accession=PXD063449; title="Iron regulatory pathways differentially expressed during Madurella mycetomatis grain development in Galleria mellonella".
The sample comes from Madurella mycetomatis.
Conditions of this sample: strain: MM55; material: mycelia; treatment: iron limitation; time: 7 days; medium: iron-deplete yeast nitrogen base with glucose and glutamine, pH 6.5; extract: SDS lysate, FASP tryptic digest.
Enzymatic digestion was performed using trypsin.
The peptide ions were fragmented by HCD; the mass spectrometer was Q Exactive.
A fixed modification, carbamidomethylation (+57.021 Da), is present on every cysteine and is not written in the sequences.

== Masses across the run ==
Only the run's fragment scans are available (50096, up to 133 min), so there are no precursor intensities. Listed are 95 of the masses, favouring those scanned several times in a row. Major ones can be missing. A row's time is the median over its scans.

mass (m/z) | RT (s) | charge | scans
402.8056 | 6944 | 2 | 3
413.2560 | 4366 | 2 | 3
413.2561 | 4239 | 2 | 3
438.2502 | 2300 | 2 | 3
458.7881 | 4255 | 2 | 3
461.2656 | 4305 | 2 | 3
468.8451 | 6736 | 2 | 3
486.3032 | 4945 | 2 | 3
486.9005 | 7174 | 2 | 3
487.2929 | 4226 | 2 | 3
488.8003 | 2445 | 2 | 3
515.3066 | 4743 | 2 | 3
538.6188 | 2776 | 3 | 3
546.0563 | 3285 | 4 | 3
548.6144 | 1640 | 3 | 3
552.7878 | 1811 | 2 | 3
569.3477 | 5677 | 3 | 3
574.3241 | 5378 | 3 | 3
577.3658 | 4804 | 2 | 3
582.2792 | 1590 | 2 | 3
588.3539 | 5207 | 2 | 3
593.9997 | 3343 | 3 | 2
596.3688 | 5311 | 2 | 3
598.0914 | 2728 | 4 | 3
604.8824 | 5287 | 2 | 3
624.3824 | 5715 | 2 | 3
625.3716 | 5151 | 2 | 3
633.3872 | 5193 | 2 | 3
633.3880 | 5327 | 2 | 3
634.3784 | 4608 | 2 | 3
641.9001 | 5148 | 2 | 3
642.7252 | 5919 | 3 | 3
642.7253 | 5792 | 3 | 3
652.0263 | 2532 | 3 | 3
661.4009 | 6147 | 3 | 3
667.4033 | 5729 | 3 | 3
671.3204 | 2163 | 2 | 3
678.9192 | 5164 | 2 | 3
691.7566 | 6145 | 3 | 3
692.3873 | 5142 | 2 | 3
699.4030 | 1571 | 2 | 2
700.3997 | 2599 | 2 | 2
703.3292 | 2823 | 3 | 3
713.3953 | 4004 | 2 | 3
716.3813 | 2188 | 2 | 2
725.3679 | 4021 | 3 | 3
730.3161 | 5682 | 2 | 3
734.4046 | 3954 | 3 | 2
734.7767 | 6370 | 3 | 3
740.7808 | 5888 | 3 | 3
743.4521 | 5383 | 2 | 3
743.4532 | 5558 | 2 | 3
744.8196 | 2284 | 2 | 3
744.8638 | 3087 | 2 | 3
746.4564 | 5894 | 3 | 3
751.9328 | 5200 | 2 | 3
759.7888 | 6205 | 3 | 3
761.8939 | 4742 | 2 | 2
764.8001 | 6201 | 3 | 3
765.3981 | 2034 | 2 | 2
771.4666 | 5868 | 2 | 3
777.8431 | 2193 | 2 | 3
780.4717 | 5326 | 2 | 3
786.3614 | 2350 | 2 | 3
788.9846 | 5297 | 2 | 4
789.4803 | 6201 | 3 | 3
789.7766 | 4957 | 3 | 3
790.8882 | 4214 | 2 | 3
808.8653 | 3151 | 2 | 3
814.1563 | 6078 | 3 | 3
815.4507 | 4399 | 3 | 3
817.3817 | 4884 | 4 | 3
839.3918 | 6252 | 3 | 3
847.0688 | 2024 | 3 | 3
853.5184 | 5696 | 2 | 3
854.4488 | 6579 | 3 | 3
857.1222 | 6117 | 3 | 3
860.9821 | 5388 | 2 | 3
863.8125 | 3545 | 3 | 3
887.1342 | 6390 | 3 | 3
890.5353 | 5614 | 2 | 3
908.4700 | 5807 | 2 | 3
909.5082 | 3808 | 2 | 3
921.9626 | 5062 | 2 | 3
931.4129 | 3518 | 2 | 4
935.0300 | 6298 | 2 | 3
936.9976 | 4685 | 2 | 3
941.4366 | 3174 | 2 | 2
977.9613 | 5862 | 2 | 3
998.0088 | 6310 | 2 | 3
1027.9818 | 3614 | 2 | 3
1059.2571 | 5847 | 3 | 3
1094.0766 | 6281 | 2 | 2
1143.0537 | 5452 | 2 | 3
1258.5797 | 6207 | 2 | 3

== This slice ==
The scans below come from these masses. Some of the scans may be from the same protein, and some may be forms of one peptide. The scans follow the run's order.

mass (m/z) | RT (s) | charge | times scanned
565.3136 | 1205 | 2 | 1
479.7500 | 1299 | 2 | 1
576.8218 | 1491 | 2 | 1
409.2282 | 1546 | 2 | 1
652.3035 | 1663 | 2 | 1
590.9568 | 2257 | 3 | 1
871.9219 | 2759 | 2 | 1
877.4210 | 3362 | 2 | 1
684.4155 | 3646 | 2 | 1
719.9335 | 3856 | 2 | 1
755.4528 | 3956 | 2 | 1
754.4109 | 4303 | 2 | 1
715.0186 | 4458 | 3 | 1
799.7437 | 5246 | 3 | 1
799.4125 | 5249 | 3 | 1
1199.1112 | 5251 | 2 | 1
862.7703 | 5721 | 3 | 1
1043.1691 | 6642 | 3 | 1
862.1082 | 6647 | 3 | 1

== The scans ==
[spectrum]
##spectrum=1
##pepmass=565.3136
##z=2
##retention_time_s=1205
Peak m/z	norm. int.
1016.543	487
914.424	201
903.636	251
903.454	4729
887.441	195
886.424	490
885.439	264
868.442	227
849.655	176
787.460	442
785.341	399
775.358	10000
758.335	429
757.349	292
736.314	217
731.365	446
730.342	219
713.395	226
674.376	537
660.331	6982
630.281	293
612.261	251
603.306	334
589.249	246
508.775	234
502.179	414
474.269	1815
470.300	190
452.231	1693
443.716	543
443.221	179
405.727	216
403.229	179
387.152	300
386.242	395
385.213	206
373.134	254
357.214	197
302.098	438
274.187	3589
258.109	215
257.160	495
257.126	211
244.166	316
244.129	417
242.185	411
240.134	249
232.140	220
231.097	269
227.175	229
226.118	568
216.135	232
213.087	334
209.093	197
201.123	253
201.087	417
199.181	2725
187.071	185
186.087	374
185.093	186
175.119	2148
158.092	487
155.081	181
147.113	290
Proposed sequence: LLKDGEAEVR, probability 0.99
Protein: Protein phosphatase PP2A regulatory subunit A (MMYC01_209882, A0A175VQ45)
Peaks accounted for:
- 775.358: y7
- 660.331: y6
- 903.454: y8
- 274.187: y2
- 199.181: a2
- 175.119: y1
- 474.269: y4
- 452.231: y8(2+)
- 443.716: y8-NH3(2+)
- 257.160: y2-NH3
- 886.424: y8-NH3
- 1016.543: y9
- 158.092: y1-NH3
- 302.098: internal-DGE
- 758.335: y7-NH3
- 244.129: internal-KD
- 201.087: internal-EA
- 242.185: internal-LK
- 603.306: y5
- 387.152: internal-GEAE
- 757.349: y7-H2O
- 885.439: y8-H2O
- 373.134: internal-DGEA
- 508.775: y9(2+)
- 216.135: internal-KD-CO
- 227.175: b2
- 258.109: internal-GEA
- 385.213: y3-H2O
- 357.214: internal-LKD
- 470.300: b4
- 187.071: internal-GE
- 403.229: y3
- 443.221: y8-H2O(2+)

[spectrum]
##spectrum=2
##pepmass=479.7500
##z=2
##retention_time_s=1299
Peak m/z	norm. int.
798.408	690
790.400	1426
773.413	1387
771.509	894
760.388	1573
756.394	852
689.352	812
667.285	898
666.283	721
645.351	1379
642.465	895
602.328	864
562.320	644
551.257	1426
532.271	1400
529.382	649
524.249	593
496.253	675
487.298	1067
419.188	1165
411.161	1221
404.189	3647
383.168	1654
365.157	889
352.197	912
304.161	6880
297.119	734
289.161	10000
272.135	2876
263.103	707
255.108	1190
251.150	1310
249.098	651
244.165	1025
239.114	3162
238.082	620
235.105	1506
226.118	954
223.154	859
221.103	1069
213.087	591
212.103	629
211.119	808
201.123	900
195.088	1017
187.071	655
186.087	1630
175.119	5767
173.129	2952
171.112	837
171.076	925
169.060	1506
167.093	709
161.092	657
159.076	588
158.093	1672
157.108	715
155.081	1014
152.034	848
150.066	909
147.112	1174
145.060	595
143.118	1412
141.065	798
Proposed sequence: GQQLIDER, probability 0.99
Protein: Protein phosphatase PP2A regulatory subunit A (MMYC01_209882, A0A175VQ45)
Peaks accounted for:
- 304.161: y2
- 175.119: y1
- 158.093: a2
- 186.087: b2
- 169.060: b2-NH3
- 532.271: y4
- 773.413: y6
- 645.351: y5
- 419.188: y3
- 756.394: y6-NH3
- 297.119: b3-NH3
- 157.108: y1-H2O

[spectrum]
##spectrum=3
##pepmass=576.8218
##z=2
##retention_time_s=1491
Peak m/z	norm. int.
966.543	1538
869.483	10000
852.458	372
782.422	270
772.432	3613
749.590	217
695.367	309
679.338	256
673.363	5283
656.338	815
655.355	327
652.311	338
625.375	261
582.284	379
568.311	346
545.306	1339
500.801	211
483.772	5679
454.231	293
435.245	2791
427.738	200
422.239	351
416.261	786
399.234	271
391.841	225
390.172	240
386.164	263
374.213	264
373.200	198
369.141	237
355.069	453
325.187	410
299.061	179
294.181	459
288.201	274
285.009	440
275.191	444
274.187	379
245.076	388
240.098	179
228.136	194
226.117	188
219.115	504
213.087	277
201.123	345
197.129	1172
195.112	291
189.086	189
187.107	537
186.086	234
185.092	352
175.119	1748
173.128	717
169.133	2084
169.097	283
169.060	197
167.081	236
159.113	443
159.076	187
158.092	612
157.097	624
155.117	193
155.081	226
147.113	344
Proposed sequence: VSPPVQEQLR, probability 0.99
Protein: Protein phosphatase PP2A regulatory subunit A (MMYC01_209882, A0A175VQ45)
Peaks accounted for:
- 869.483: y7
- 483.772: y8(2+)
- 673.363: y5
- 772.432: y6
- 435.245: y7(2+)
- 169.133: internal-PV-CO
- 175.119: y1
- 966.543: y8
- 545.306: y4
- 197.129: internal-PV
- 656.338: y5-NH3
- 416.261: y3
- 157.097: internal-SP-CO
- 158.092: y1-NH3
- 187.107: b2
- 294.181: internal-PPV
- 159.113: a2
- 325.187: internal-PVQ
- 582.284: internal-PVQEQ
- 852.458: y7-NH3
- 185.092: internal-SP
- 422.239: internal-PPVQ
- 568.311: p-NH3(2+)
- 655.355: y5-H2O
- 454.231: internal-PVQE
- 195.112: internal-PP
- 169.097: b2-H2O
- 288.201: y2
- 399.234: y3-NH3
- 386.164: internal-QEQ
- 679.338: internal-PPVQEQ
- 167.081: internal-SP-H2O
- 228.136: internal-VQ

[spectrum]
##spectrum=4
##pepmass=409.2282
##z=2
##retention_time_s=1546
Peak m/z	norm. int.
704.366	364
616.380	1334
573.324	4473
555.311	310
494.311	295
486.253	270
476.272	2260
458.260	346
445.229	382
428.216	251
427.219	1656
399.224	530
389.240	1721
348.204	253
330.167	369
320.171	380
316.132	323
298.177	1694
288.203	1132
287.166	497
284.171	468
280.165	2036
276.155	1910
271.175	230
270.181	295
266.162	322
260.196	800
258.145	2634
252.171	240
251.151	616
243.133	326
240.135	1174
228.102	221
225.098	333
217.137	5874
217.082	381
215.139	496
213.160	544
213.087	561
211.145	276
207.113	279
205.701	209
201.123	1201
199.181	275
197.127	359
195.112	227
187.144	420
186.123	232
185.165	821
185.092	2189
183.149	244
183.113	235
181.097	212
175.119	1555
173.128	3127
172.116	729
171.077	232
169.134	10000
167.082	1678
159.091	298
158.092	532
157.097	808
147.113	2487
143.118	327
Proposed sequence: IMPSLEK, probability 0.98
Protein: Protein phosphatase PP2A regulatory subunit A (MMYC01_209882, A0A175VQ45)
Peaks accounted for:
- 217.137: a2
- 573.324: y5
- 258.145: y2-H2O
- 147.113: y1
- 476.272: y4
- 280.165: internal-PSL-H2O
- 276.155: y2
- 389.240: y3
- 298.177: internal-PSL
- 427.219: internal-PSLE
- 287.166: y5(2+)
- 330.167: internal-SLE
- 704.366: y6
- 458.260: y4-H2O
- 316.132: internal-MPS
- 555.311: y5-H2O

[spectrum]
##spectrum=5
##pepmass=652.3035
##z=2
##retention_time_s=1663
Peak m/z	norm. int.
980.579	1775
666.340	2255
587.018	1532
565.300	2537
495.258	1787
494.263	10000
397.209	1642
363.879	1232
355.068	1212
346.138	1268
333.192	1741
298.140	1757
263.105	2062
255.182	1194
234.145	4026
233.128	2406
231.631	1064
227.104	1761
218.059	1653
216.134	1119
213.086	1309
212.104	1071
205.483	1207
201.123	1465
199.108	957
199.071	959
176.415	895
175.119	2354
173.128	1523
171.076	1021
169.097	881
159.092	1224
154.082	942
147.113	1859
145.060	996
Proposed sequence: SGCGLYTAPYSK, probability 0.99
Protein: Protein phosphatase PP2A regulatory subunit A (MMYC01_209882, A0A175VQ45)
Peaks accounted for:
- 494.263: y4
- 234.145: y2
- 565.300: y5
- 666.340: y6
- 147.113: y1
- 397.209: y3
- 216.134: y2-H2O
- 145.060: b2

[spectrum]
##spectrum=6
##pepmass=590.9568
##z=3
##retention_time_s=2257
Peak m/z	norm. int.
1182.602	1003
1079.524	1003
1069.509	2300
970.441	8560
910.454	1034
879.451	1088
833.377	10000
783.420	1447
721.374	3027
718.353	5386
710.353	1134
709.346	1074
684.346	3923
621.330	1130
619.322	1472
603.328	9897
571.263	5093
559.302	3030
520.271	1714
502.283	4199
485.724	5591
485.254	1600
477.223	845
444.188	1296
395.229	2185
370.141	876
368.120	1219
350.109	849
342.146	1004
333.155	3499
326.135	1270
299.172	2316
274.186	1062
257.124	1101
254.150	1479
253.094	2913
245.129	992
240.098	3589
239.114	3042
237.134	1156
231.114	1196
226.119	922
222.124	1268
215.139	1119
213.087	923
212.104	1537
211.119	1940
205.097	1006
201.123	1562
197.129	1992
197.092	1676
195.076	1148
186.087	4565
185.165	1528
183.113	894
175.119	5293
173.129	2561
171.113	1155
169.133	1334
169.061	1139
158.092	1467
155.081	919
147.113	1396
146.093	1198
Proposed sequence: QQFGQLVHDDTPMVR, probability 0.99
Protein: Protein phosphatase PP2A regulatory subunit A (MMYC01_209882, A0A175VQ45)
Peaks accounted for:
- 833.377: y7
- 603.328: y5
- 970.441: y8
- 485.724: y8(2+)
- 718.353: y6
- 175.119: y1
- 571.263: b5-H2O
- 186.087: internal-GQ
- 502.283: y4
- 684.346: y12(2+)
- 240.098: b2-NH3
- 333.155: internal-QFG
- 239.114: b2-H2O
- 253.094: internal-HD
- 299.172: internal-GQL
- 1069.509: y9
- 485.254: y4-NH3
- 158.092: y1-NH3
- 783.420: b7-H2O
- 444.188: b4-NH3
- 368.120: internal-HDD
- 231.114: internal-MV
- 237.134: internal-VH
- 257.124: b2
- 274.186: y2
- 205.097: internal-FG
- 1182.602: y10

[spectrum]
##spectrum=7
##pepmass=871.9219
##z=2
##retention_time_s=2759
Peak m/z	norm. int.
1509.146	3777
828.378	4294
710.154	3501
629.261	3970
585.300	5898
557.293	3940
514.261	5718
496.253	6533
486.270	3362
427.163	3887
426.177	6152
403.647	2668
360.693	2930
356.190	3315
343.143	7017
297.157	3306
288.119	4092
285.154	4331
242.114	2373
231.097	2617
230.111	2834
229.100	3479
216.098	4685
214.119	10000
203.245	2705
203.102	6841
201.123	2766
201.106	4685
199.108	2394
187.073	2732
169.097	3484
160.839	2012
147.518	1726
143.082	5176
Proposed sequence: AAAAATGAIVGGGEPMNTSP, probability 0.90
Protein: Protein phosphatase PP2A regulatory subunit A (MMYC01_209882, A0A175VQ45)
Peaks accounted for:
- 214.119: b3
- 343.143: internal-PMN
- 203.102: y2
- 496.253: b7-H2O
- 585.300: b8
- 514.261: b7
- 143.082: b2
- 285.154: b4
- 629.261: y6-NH3
- 486.270: a7
- 356.190: b5
- 230.111: internal-ATG

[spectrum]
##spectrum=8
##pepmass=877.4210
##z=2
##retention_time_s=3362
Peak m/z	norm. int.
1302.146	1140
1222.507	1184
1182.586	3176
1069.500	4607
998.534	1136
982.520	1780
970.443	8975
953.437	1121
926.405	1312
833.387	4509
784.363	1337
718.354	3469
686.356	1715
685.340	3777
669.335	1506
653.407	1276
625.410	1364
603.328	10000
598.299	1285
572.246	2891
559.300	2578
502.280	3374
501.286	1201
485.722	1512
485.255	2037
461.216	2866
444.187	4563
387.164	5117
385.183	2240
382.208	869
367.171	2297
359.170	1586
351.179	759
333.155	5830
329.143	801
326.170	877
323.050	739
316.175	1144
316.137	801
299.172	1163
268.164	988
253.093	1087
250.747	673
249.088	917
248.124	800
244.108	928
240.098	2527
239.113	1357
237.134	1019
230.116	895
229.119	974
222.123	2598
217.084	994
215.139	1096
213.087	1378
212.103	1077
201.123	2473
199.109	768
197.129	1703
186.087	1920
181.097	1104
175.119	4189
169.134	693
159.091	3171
Relative to scan 6, this peptide measures about 17.02 Da lighter. Recurring here: that scan's y4, y5, y6, y7, y8, y8(2+), y9 and y10. Moved by the same mass: that scan's b2 to 240.098.
Proposed sequence: [Gln->pyro-Glu]-QQFGQLVHDDTPMVR, probability 0.99
Protein: Protein phosphatase PP2A regulatory subunit A (MMYC01_209882, A0A175VQ45)
Peaks accounted for:
- 603.328: y5
- 970.443: y8
- 333.155: internal-QFG
- 387.164: b3
- 1069.500: y9
- 444.187: b4
- 833.387: y7
- 175.119: y1
- 685.340: b6
- 718.354: y6
- 502.280: y4
- 1182.586: y10
- 572.246: b5
- 461.216: internal-QFGQ
- 240.098: b2
- 485.255: y4-NH3
- 186.087: internal-GQ
- 359.170: a3
- 485.722: y8(2+)
- 299.172: internal-GQL
- 181.097: internal-TP-H2O
- 253.093: internal-HD
- 212.103: a2
- 237.134: internal-VH
- 217.084: internal-DT
- 199.109: internal-TP

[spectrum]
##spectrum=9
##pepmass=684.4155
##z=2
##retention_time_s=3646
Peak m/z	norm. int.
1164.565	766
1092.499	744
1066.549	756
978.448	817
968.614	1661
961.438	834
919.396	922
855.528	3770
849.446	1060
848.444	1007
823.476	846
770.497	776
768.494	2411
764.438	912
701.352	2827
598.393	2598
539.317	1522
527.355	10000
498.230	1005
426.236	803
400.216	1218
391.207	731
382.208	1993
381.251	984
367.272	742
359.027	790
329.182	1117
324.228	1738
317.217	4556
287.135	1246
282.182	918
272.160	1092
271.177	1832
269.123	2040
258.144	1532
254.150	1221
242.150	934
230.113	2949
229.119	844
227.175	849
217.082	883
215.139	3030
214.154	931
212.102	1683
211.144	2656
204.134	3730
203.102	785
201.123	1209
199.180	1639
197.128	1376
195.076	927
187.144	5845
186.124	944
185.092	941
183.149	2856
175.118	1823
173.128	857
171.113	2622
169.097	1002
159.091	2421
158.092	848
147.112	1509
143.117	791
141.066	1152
Proposed sequence: LGTQISGLAPILGK, probability 0.99
Protein: Protein phosphatase PP2A regulatory subunit A (MMYC01_209882, A0A175VQ45)
Peaks accounted for:
- 527.355: y5
- 317.217: y3
- 855.528: y9
- 204.134: y2
- 171.113: b2
- 598.393: y6
- 768.494: y8
- 269.123: internal-GTQ-H2O
- 382.208: b4-H2O
- 324.228: internal-PIL
- 968.614: y10
- 258.144: internal-ISG
- 147.112: y1
- 287.135: internal-GTQ
- 254.150: b3-H2O
- 400.216: b4
- 329.182: internal-QIS
- 272.160: b3
- 381.251: internal-PILG
- 186.124: y2-H2O
- 242.150: internal-GLA
- 282.182: internal-LAP
- 143.117: a2

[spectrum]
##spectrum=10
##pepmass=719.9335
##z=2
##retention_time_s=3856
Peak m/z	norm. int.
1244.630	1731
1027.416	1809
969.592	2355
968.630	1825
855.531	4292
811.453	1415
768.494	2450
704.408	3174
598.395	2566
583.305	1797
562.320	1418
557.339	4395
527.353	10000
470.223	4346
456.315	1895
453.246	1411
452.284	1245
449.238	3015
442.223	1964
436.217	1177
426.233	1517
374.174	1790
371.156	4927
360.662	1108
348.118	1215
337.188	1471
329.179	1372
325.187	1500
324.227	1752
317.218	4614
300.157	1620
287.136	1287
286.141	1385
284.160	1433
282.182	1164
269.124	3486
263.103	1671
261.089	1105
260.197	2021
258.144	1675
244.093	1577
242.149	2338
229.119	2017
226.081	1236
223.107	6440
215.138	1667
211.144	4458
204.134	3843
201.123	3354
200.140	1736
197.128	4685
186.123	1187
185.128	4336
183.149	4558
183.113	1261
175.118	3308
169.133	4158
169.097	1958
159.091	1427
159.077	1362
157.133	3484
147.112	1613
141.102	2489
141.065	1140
Relative to scan 9, the neutral mass is about 71.04 Da heavier. Recurring here: scan 9's y1, y2, y3, y5, y6, y8 and y9. Moved by the same mass: that scan's b2 to 242.149 (b3 here).
Proposed sequence: ALGTQISGLAPILGK, probability 0.99
Protein: Protein phosphatase PP2A regulatory subunit A (MMYC01_209882, A0A175VQ45)
Peaks accounted for:
- 527.353: y5
- 317.218: y3
- 185.128: b2
- 855.531: y9
- 204.134: y2
- 269.124: internal-GTQ-H2O
- 157.133: a2
- 598.395: y6
- 768.494: y8
- 242.149: b3
- 324.227: internal-PIL
- 258.144: internal-ISG
- 147.112: y1
- 325.187: b4-H2O
- 453.246: b5-H2O
- 329.179: internal-QIS
- 287.136: internal-GTQ
- 186.123: y2-H2O
- 282.182: internal-LAP

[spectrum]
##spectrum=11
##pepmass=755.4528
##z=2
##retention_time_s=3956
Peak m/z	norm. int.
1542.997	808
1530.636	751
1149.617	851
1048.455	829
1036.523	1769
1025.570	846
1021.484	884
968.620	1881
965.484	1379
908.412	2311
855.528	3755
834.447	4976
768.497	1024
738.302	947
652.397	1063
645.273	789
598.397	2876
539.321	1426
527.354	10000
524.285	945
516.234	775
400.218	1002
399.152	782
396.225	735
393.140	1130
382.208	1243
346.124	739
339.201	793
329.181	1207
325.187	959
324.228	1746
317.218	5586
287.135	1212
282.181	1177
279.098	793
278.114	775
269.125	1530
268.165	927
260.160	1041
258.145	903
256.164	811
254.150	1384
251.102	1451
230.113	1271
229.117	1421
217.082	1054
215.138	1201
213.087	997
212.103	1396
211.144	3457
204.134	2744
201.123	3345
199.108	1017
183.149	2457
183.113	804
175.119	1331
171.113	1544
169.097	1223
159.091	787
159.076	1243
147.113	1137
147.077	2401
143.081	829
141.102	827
Relative to scan 10, the neutral mass is about 71.04 Da heavier. Recurring here: scan 10's y1, y2, y3, y5, y6, y8 and y9. Shifted by that mass: scan 10's b2 to 256.164 (b3 here).
Proposed sequence: AALGTQISGLAPILGK, probability 0.99
Protein: Protein phosphatase PP2A regulatory subunit A (MMYC01_209882, A0A175VQ45)
Peaks accounted for:
- 527.354: y5
- 317.218: y3
- 855.528: y9
- 598.397: y6
- 204.134: y2
- 968.620: y10
- 324.228: internal-PIL
- 269.125: internal-GTQ-H2O
- 287.135: internal-GTQ
- 329.181: internal-QIS
- 282.181: internal-LAP
- 147.113: y1
- 768.497: y8
- 400.218: internal-LGTQ
- 524.285: b6-H2O
- 258.145: internal-ISG
- 143.081: b2
- 256.164: b3
- 339.201: internal-GLAP
- 396.225: b5-H2O

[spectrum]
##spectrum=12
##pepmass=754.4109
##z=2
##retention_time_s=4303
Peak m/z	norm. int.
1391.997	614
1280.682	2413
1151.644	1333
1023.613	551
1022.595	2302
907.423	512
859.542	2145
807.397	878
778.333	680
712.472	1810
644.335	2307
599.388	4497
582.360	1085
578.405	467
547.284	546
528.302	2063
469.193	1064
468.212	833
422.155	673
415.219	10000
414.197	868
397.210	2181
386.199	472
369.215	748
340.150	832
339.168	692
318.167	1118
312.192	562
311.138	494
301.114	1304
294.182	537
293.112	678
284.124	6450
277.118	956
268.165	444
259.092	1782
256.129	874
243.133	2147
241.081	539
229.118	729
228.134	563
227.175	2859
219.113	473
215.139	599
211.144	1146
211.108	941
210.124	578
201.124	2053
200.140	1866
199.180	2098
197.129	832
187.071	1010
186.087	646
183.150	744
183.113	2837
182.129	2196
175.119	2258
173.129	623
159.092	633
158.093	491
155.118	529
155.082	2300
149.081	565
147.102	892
Proposed sequence: QVEEYFIPLTIR, probability 0.99
Protein: Protein phosphatase PP2A regulatory subunit A (MMYC01_209882, A0A175VQ45)
Peaks accounted for:
- 599.388: y5
- 1280.682: y10
- 1022.595: y8
- 175.119: y1
- 859.542: y7
- 200.140: a2
- 712.472: y6
- 1151.644: y9
- 582.360: y5-NH3
- 469.193: b4-NH3
- 211.108: b2-NH3
- 468.212: b4-H2O
- 340.150: b3-NH3
- 339.168: b3-H2O
- 778.333: b6-H2O
- 422.155: internal-EEY
- 210.124: b2-H2O
- 228.134: b2
- 312.192: internal-PLT
- 294.182: internal-PLT-H2O
- 158.093: y1-NH3

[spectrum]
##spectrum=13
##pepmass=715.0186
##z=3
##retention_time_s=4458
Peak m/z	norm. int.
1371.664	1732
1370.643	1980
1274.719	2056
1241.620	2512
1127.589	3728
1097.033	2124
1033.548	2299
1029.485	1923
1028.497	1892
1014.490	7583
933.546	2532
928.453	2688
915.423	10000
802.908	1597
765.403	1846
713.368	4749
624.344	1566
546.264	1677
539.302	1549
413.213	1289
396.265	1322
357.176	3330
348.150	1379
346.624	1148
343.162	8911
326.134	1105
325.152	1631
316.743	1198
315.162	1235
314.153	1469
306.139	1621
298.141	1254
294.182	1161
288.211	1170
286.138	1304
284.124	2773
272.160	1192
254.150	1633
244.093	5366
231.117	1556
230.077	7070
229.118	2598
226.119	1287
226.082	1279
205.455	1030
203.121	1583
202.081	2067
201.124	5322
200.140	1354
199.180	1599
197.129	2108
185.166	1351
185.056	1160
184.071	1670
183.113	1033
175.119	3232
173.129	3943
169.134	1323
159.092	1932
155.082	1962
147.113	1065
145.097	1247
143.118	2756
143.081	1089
Proposed sequence: NDIMVTVENLVSDSSQHVR, probability 0.99
Protein: Protein phosphatase PP2A regulatory subunit A (MMYC01_209882, A0A175VQ45)
Peaks accounted for:
- 915.423: y8
- 343.162: b3
- 1014.490: y9
- 230.077: b2
- 713.368: y6
- 1127.589: y10
- 357.176: internal-ENL
- 175.119: y1
- 1241.620: y11
- 202.081: a2
- 1370.643: y12
- 325.152: b3-H2O
- 539.302: y4
- 315.162: a3
- 326.134: b3-NH3

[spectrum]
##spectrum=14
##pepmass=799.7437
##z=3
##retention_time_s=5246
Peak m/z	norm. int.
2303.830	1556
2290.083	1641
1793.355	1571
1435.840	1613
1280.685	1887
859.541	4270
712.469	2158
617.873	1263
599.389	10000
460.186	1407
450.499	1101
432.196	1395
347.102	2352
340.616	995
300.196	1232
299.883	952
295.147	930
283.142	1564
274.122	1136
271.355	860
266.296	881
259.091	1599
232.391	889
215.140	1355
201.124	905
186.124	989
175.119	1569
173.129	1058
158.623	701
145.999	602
Proposed sequence: ICGELSTQQVEEYFIPLTIR selected as M+1, probability 0.90
Protein: Protein phosphatase PP2A regulatory subunit A (MMYC01_209882, A0A175VQ45)
Peaks accounted for:
- 599.389: y5
- 859.541: y7
- 347.102: internal-CGE
- 712.469: y6
- 1280.685: y10
- 259.091: internal-EE
- 175.119: y1
- 460.186: b4
- 215.140: internal-LT
- 300.196: y5(2+)
- 274.122: b2
- 173.129: internal-LS-CO
- 186.124: y3-H2O(2+)
- 201.124: internal-LS

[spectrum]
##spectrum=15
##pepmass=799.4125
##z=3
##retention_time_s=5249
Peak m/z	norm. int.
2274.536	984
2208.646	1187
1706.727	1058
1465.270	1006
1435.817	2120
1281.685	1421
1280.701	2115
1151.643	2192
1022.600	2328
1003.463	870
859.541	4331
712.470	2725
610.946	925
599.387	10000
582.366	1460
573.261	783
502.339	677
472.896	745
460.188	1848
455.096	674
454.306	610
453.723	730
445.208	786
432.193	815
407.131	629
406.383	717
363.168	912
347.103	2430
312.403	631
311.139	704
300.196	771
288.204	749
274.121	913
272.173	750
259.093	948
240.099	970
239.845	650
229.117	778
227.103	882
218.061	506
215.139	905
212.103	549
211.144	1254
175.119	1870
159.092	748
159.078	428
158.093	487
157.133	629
Against scan 12, this peptide measures about 888.41 Da heavier. Recurring here: that scan's y1, y5, y6, y7, y8, y9 and y10.
Proposed sequence: ICGELSTQQVEEYFIPLTIR, probability 0.99
Protein: Protein phosphatase PP2A regulatory subunit A (MMYC01_209882, A0A175VQ45)
Peaks accounted for:
- 599.387: y5
- 859.541: y7
- 712.470: y6
- 347.103: internal-CGE
- 1022.600: y8
- 1151.643: y9
- 1280.701: y10
- 175.119: y1
- 460.188: b4
- 582.366: y5-NH3
- 211.144: internal-IP
- 259.093: internal-EE
- 274.121: b2
- 215.139: internal-LT
- 432.193: a4
- 573.261: b5
- 229.117: internal-VE
- 300.196: y5(2+)
- 288.204: y2
- 311.139: internal-YF
- 502.339: y4
- 218.061: internal-CG
- 158.093: y1-NH3

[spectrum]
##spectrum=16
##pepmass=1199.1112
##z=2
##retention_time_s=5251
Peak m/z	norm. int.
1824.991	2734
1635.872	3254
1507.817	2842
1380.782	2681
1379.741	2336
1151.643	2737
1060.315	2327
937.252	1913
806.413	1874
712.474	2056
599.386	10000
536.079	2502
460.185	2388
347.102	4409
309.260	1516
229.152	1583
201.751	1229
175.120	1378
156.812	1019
Proposed sequence: ICGELSTQQVEEYFIPLTIR selected as M+1, probability 0.90
Protein: Protein phosphatase PP2A regulatory subunit A (MMYC01_209882, A0A175VQ45)
Peaks accounted for:
- 599.386: y5
- 347.102: internal-CGE
- 1635.872: y13
- 1507.817: y12
- 1151.643: y9
- 460.185: b4
- 1379.741: y11
- 712.474: y6
- 175.120: y1

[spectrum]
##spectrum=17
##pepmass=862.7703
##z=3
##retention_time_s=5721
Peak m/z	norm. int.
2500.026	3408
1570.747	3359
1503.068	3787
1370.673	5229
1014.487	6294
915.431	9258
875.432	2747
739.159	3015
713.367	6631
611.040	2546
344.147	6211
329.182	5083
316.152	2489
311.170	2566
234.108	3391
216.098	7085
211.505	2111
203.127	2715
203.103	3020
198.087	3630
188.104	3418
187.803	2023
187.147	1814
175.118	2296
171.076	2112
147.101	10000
Proposed sequence: NTLLN[Deamidated]DIMVTVENLVSDSSQHVR selected as M+1, probability 0.65 / NTLLNDIMVTVENLVSDSSQHVR selected as M+2, probability 0.20 / other, probability 0.15
Protein: Protein phosphatase PP2A regulatory subunit A (MMYC01_209882, A0A175VQ45)
Peaks accounted for, taking the likeliest candidate:
- 915.431: y8
- 216.098: b2
- 713.367: y6
- 1014.487: y9
- 344.147: internal-LN[Deamidated]D
- 1370.673: y12
- 329.182: b3
- 198.087: b2-H2O
- 188.104: a2
- 311.170: b3-H2O
- 175.118: y1

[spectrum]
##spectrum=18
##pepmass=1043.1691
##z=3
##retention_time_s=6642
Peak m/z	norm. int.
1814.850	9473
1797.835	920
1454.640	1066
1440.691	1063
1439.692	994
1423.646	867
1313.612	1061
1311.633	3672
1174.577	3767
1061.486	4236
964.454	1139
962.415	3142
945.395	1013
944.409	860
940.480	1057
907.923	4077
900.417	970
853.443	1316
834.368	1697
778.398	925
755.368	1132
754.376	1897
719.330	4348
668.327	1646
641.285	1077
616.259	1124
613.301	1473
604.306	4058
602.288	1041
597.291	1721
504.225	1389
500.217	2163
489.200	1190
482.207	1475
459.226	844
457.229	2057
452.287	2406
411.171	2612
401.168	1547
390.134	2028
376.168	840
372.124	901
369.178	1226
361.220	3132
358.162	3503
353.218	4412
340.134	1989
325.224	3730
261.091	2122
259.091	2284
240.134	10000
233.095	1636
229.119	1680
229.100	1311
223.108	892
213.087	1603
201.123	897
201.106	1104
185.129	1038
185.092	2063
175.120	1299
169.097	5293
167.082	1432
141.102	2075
Proposed sequence: EMPAAIVVEEMIPMFQHLVQDDQDSVR, probability 0.99
Protein: Protein phosphatase PP2A regulatory subunit A (MMYC01_209882, A0A175VQ45)
Peaks accounted for:
- 240.134: internal-PAA
- 1814.850: y15
- 169.097: internal-PA
- 353.218: internal-PAAI
- 719.330: y6
- 1061.486: y9
- 907.923: y15(2+)
- 604.306: y5
- 1174.577: y10
- 1311.633: y11
- 358.162: internal-VEE
- 962.415: y8
- 361.220: y3
- 411.171: b4-H2O
- 452.287: internal-PAAIV
- 259.091: internal-EE
- 500.217: b5
- 261.091: b2
- 141.102: internal-PA-CO
- 457.229: internal-VVEE
- 390.134: internal-EEM
- 340.134: b3-H2O
- 834.368: y7
- 229.119: internal-VE
- 233.095: a2
- 482.207: b5-H2O
- 613.301: b6
- 504.225: internal-PMFQ
- 229.100: internal-MP
- 175.120: y1
- 489.200: internal-VEEM
- 964.454: y16(2+)
- 201.106: internal-MP-CO
- 641.285: internal-PMFQH
- 1440.691: y12+i
- 940.480: b9
- 185.129: internal-AI
- 945.395: y8-NH3
- 1439.692: y12
- 1797.835: y15-NH3
- 372.124: internal-EEM-H2O
- 201.123: internal-VE-CO
- 944.409: y8-H2O
- 459.226: y4-NH3
- 376.168: internal-PMF

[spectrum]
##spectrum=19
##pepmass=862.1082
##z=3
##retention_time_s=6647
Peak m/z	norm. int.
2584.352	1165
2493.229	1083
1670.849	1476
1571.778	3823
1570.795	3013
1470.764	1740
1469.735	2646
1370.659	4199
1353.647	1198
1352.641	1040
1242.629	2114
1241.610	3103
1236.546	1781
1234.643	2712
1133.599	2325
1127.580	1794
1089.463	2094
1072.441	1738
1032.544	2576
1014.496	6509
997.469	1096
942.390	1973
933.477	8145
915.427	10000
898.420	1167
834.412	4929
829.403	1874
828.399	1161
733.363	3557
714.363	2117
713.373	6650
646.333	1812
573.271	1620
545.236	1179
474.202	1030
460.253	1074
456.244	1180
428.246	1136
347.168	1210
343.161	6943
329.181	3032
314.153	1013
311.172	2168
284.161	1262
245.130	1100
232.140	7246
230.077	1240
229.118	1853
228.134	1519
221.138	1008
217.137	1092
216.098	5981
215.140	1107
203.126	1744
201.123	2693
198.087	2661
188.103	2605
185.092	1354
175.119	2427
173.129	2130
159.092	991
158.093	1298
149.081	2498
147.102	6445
Compared with scan 13, the neutral mass is about 441.27 Da heavier. Shared peaks include scan 13's y1, y6, y8, y9, y10, y11 and y12.
Proposed sequence: NTLLNDIMVTVENLVSDSSQHVR, probability 0.99
Protein: Protein phosphatase PP2A regulatory subunit A (MMYC01_209882, A0A175VQ45)
Peaks accounted for:
- 915.427: y8
- 343.161: internal-LND
- 713.373: y6
- 1014.496: y9
- 216.098: b2
- 1370.659: y12
- 1241.610: y11
- 329.181: b3
- 1570.795: b14
- 198.087: b2-H2O
- 1469.735: y13
- 188.103: a2
- 175.119: y1
- 311.172: b3-H2O
- 1127.580: y10
- 158.093: y1-NH3
- 1353.647: y12-NH3
- 456.244: internal-LLND
- 828.399: y7
- 997.469: y9-NH3
- 1352.641: y12-H2O
- 474.202: internal-NDIM

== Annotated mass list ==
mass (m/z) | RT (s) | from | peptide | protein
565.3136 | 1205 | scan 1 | LLKDGEAEVR | Protein phosphatase PP2A regulatory subunit A (A0A175VQ45)
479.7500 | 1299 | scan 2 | GQQLIDER | Protein phosphatase PP2A regulatory subunit A (A0A175VQ45)
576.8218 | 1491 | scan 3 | VSPPVQEQLR | Protein phosphatase PP2A regulatory subunit A (A0A175VQ45)
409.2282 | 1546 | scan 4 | IMPSLEK | Protein phosphatase PP2A regulatory subunit A (A0A175VQ45)
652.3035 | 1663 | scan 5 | SGCGLYTAPYSK | Protein phosphatase PP2A regulatory subunit A (A0A175VQ45)
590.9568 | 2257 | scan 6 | QQFGQLVHDDTPMVR | Protein phosphatase PP2A regulatory subunit A (A0A175VQ45)
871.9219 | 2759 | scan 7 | AAAAATGAIVGGGEPMNTSP | Protein phosphatase PP2A regulatory subunit A (A0A175VQ45)
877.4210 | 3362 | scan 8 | [Gln->pyro-Glu]-QQFGQLVHDDTPMVR | Protein phosphatase PP2A regulatory subunit A (A0A175VQ45)
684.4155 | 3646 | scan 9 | LGTQISGLAPILGK | Protein phosphatase PP2A regulatory subunit A (A0A175VQ45)
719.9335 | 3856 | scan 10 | ALGTQISGLAPILGK | Protein phosphatase PP2A regulatory subunit A (A0A175VQ45)
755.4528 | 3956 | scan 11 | AALGTQISGLAPILGK | Protein phosphatase PP2A regulatory subunit A (A0A175VQ45)
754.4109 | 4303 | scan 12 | QVEEYFIPLTIR | Protein phosphatase PP2A regulatory subunit A (A0A175VQ45)
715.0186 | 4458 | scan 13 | NDIMVTVENLVSDSSQHVR | Protein phosphatase PP2A regulatory subunit A (A0A175VQ45)
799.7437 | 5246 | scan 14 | ICGELSTQQVEEYFIPLTIR selected as M+1 | Protein phosphatase PP2A regulatory subunit A (A0A175VQ45)
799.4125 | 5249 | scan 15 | ICGELSTQQVEEYFIPLTIR | Protein phosphatase PP2A regulatory subunit A (A0A175VQ45)
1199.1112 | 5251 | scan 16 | ICGELSTQQVEEYFIPLTIR selected as M+1 | Protein phosphatase PP2A regulatory subunit A (A0A175VQ45)
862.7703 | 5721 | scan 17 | NTLLN[Deamidated]DIMVTVENLVSDSSQHVR selected as M+1 (uncertain) | Protein phosphatase PP2A regulatory subunit A (A0A175VQ45)
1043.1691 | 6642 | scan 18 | EMPAAIVVEEMIPMFQHLVQDDQDSVR | Protein phosphatase PP2A regulatory subunit A (A0A175VQ45)
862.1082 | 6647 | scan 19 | NTLLNDIMVTVENLVSDSSQHVR | Protein phosphatase PP2A regulatory subunit A (A0A175VQ45)

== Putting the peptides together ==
- Scans 1, 2, 3, 4, 5, 6, 7, 8, 9, 10, 11, 12, 13, 14, 15, 16, 17, 18 and 19: 15 peptides of Protein phosphatase PP2A regulatory subunit A (MMYC01_209882, A0A175VQ45). These scans cover residues 94-113, 125-161, 174-200, 271-280, 297-335, 553-567 and 583-602 of its 602 residues.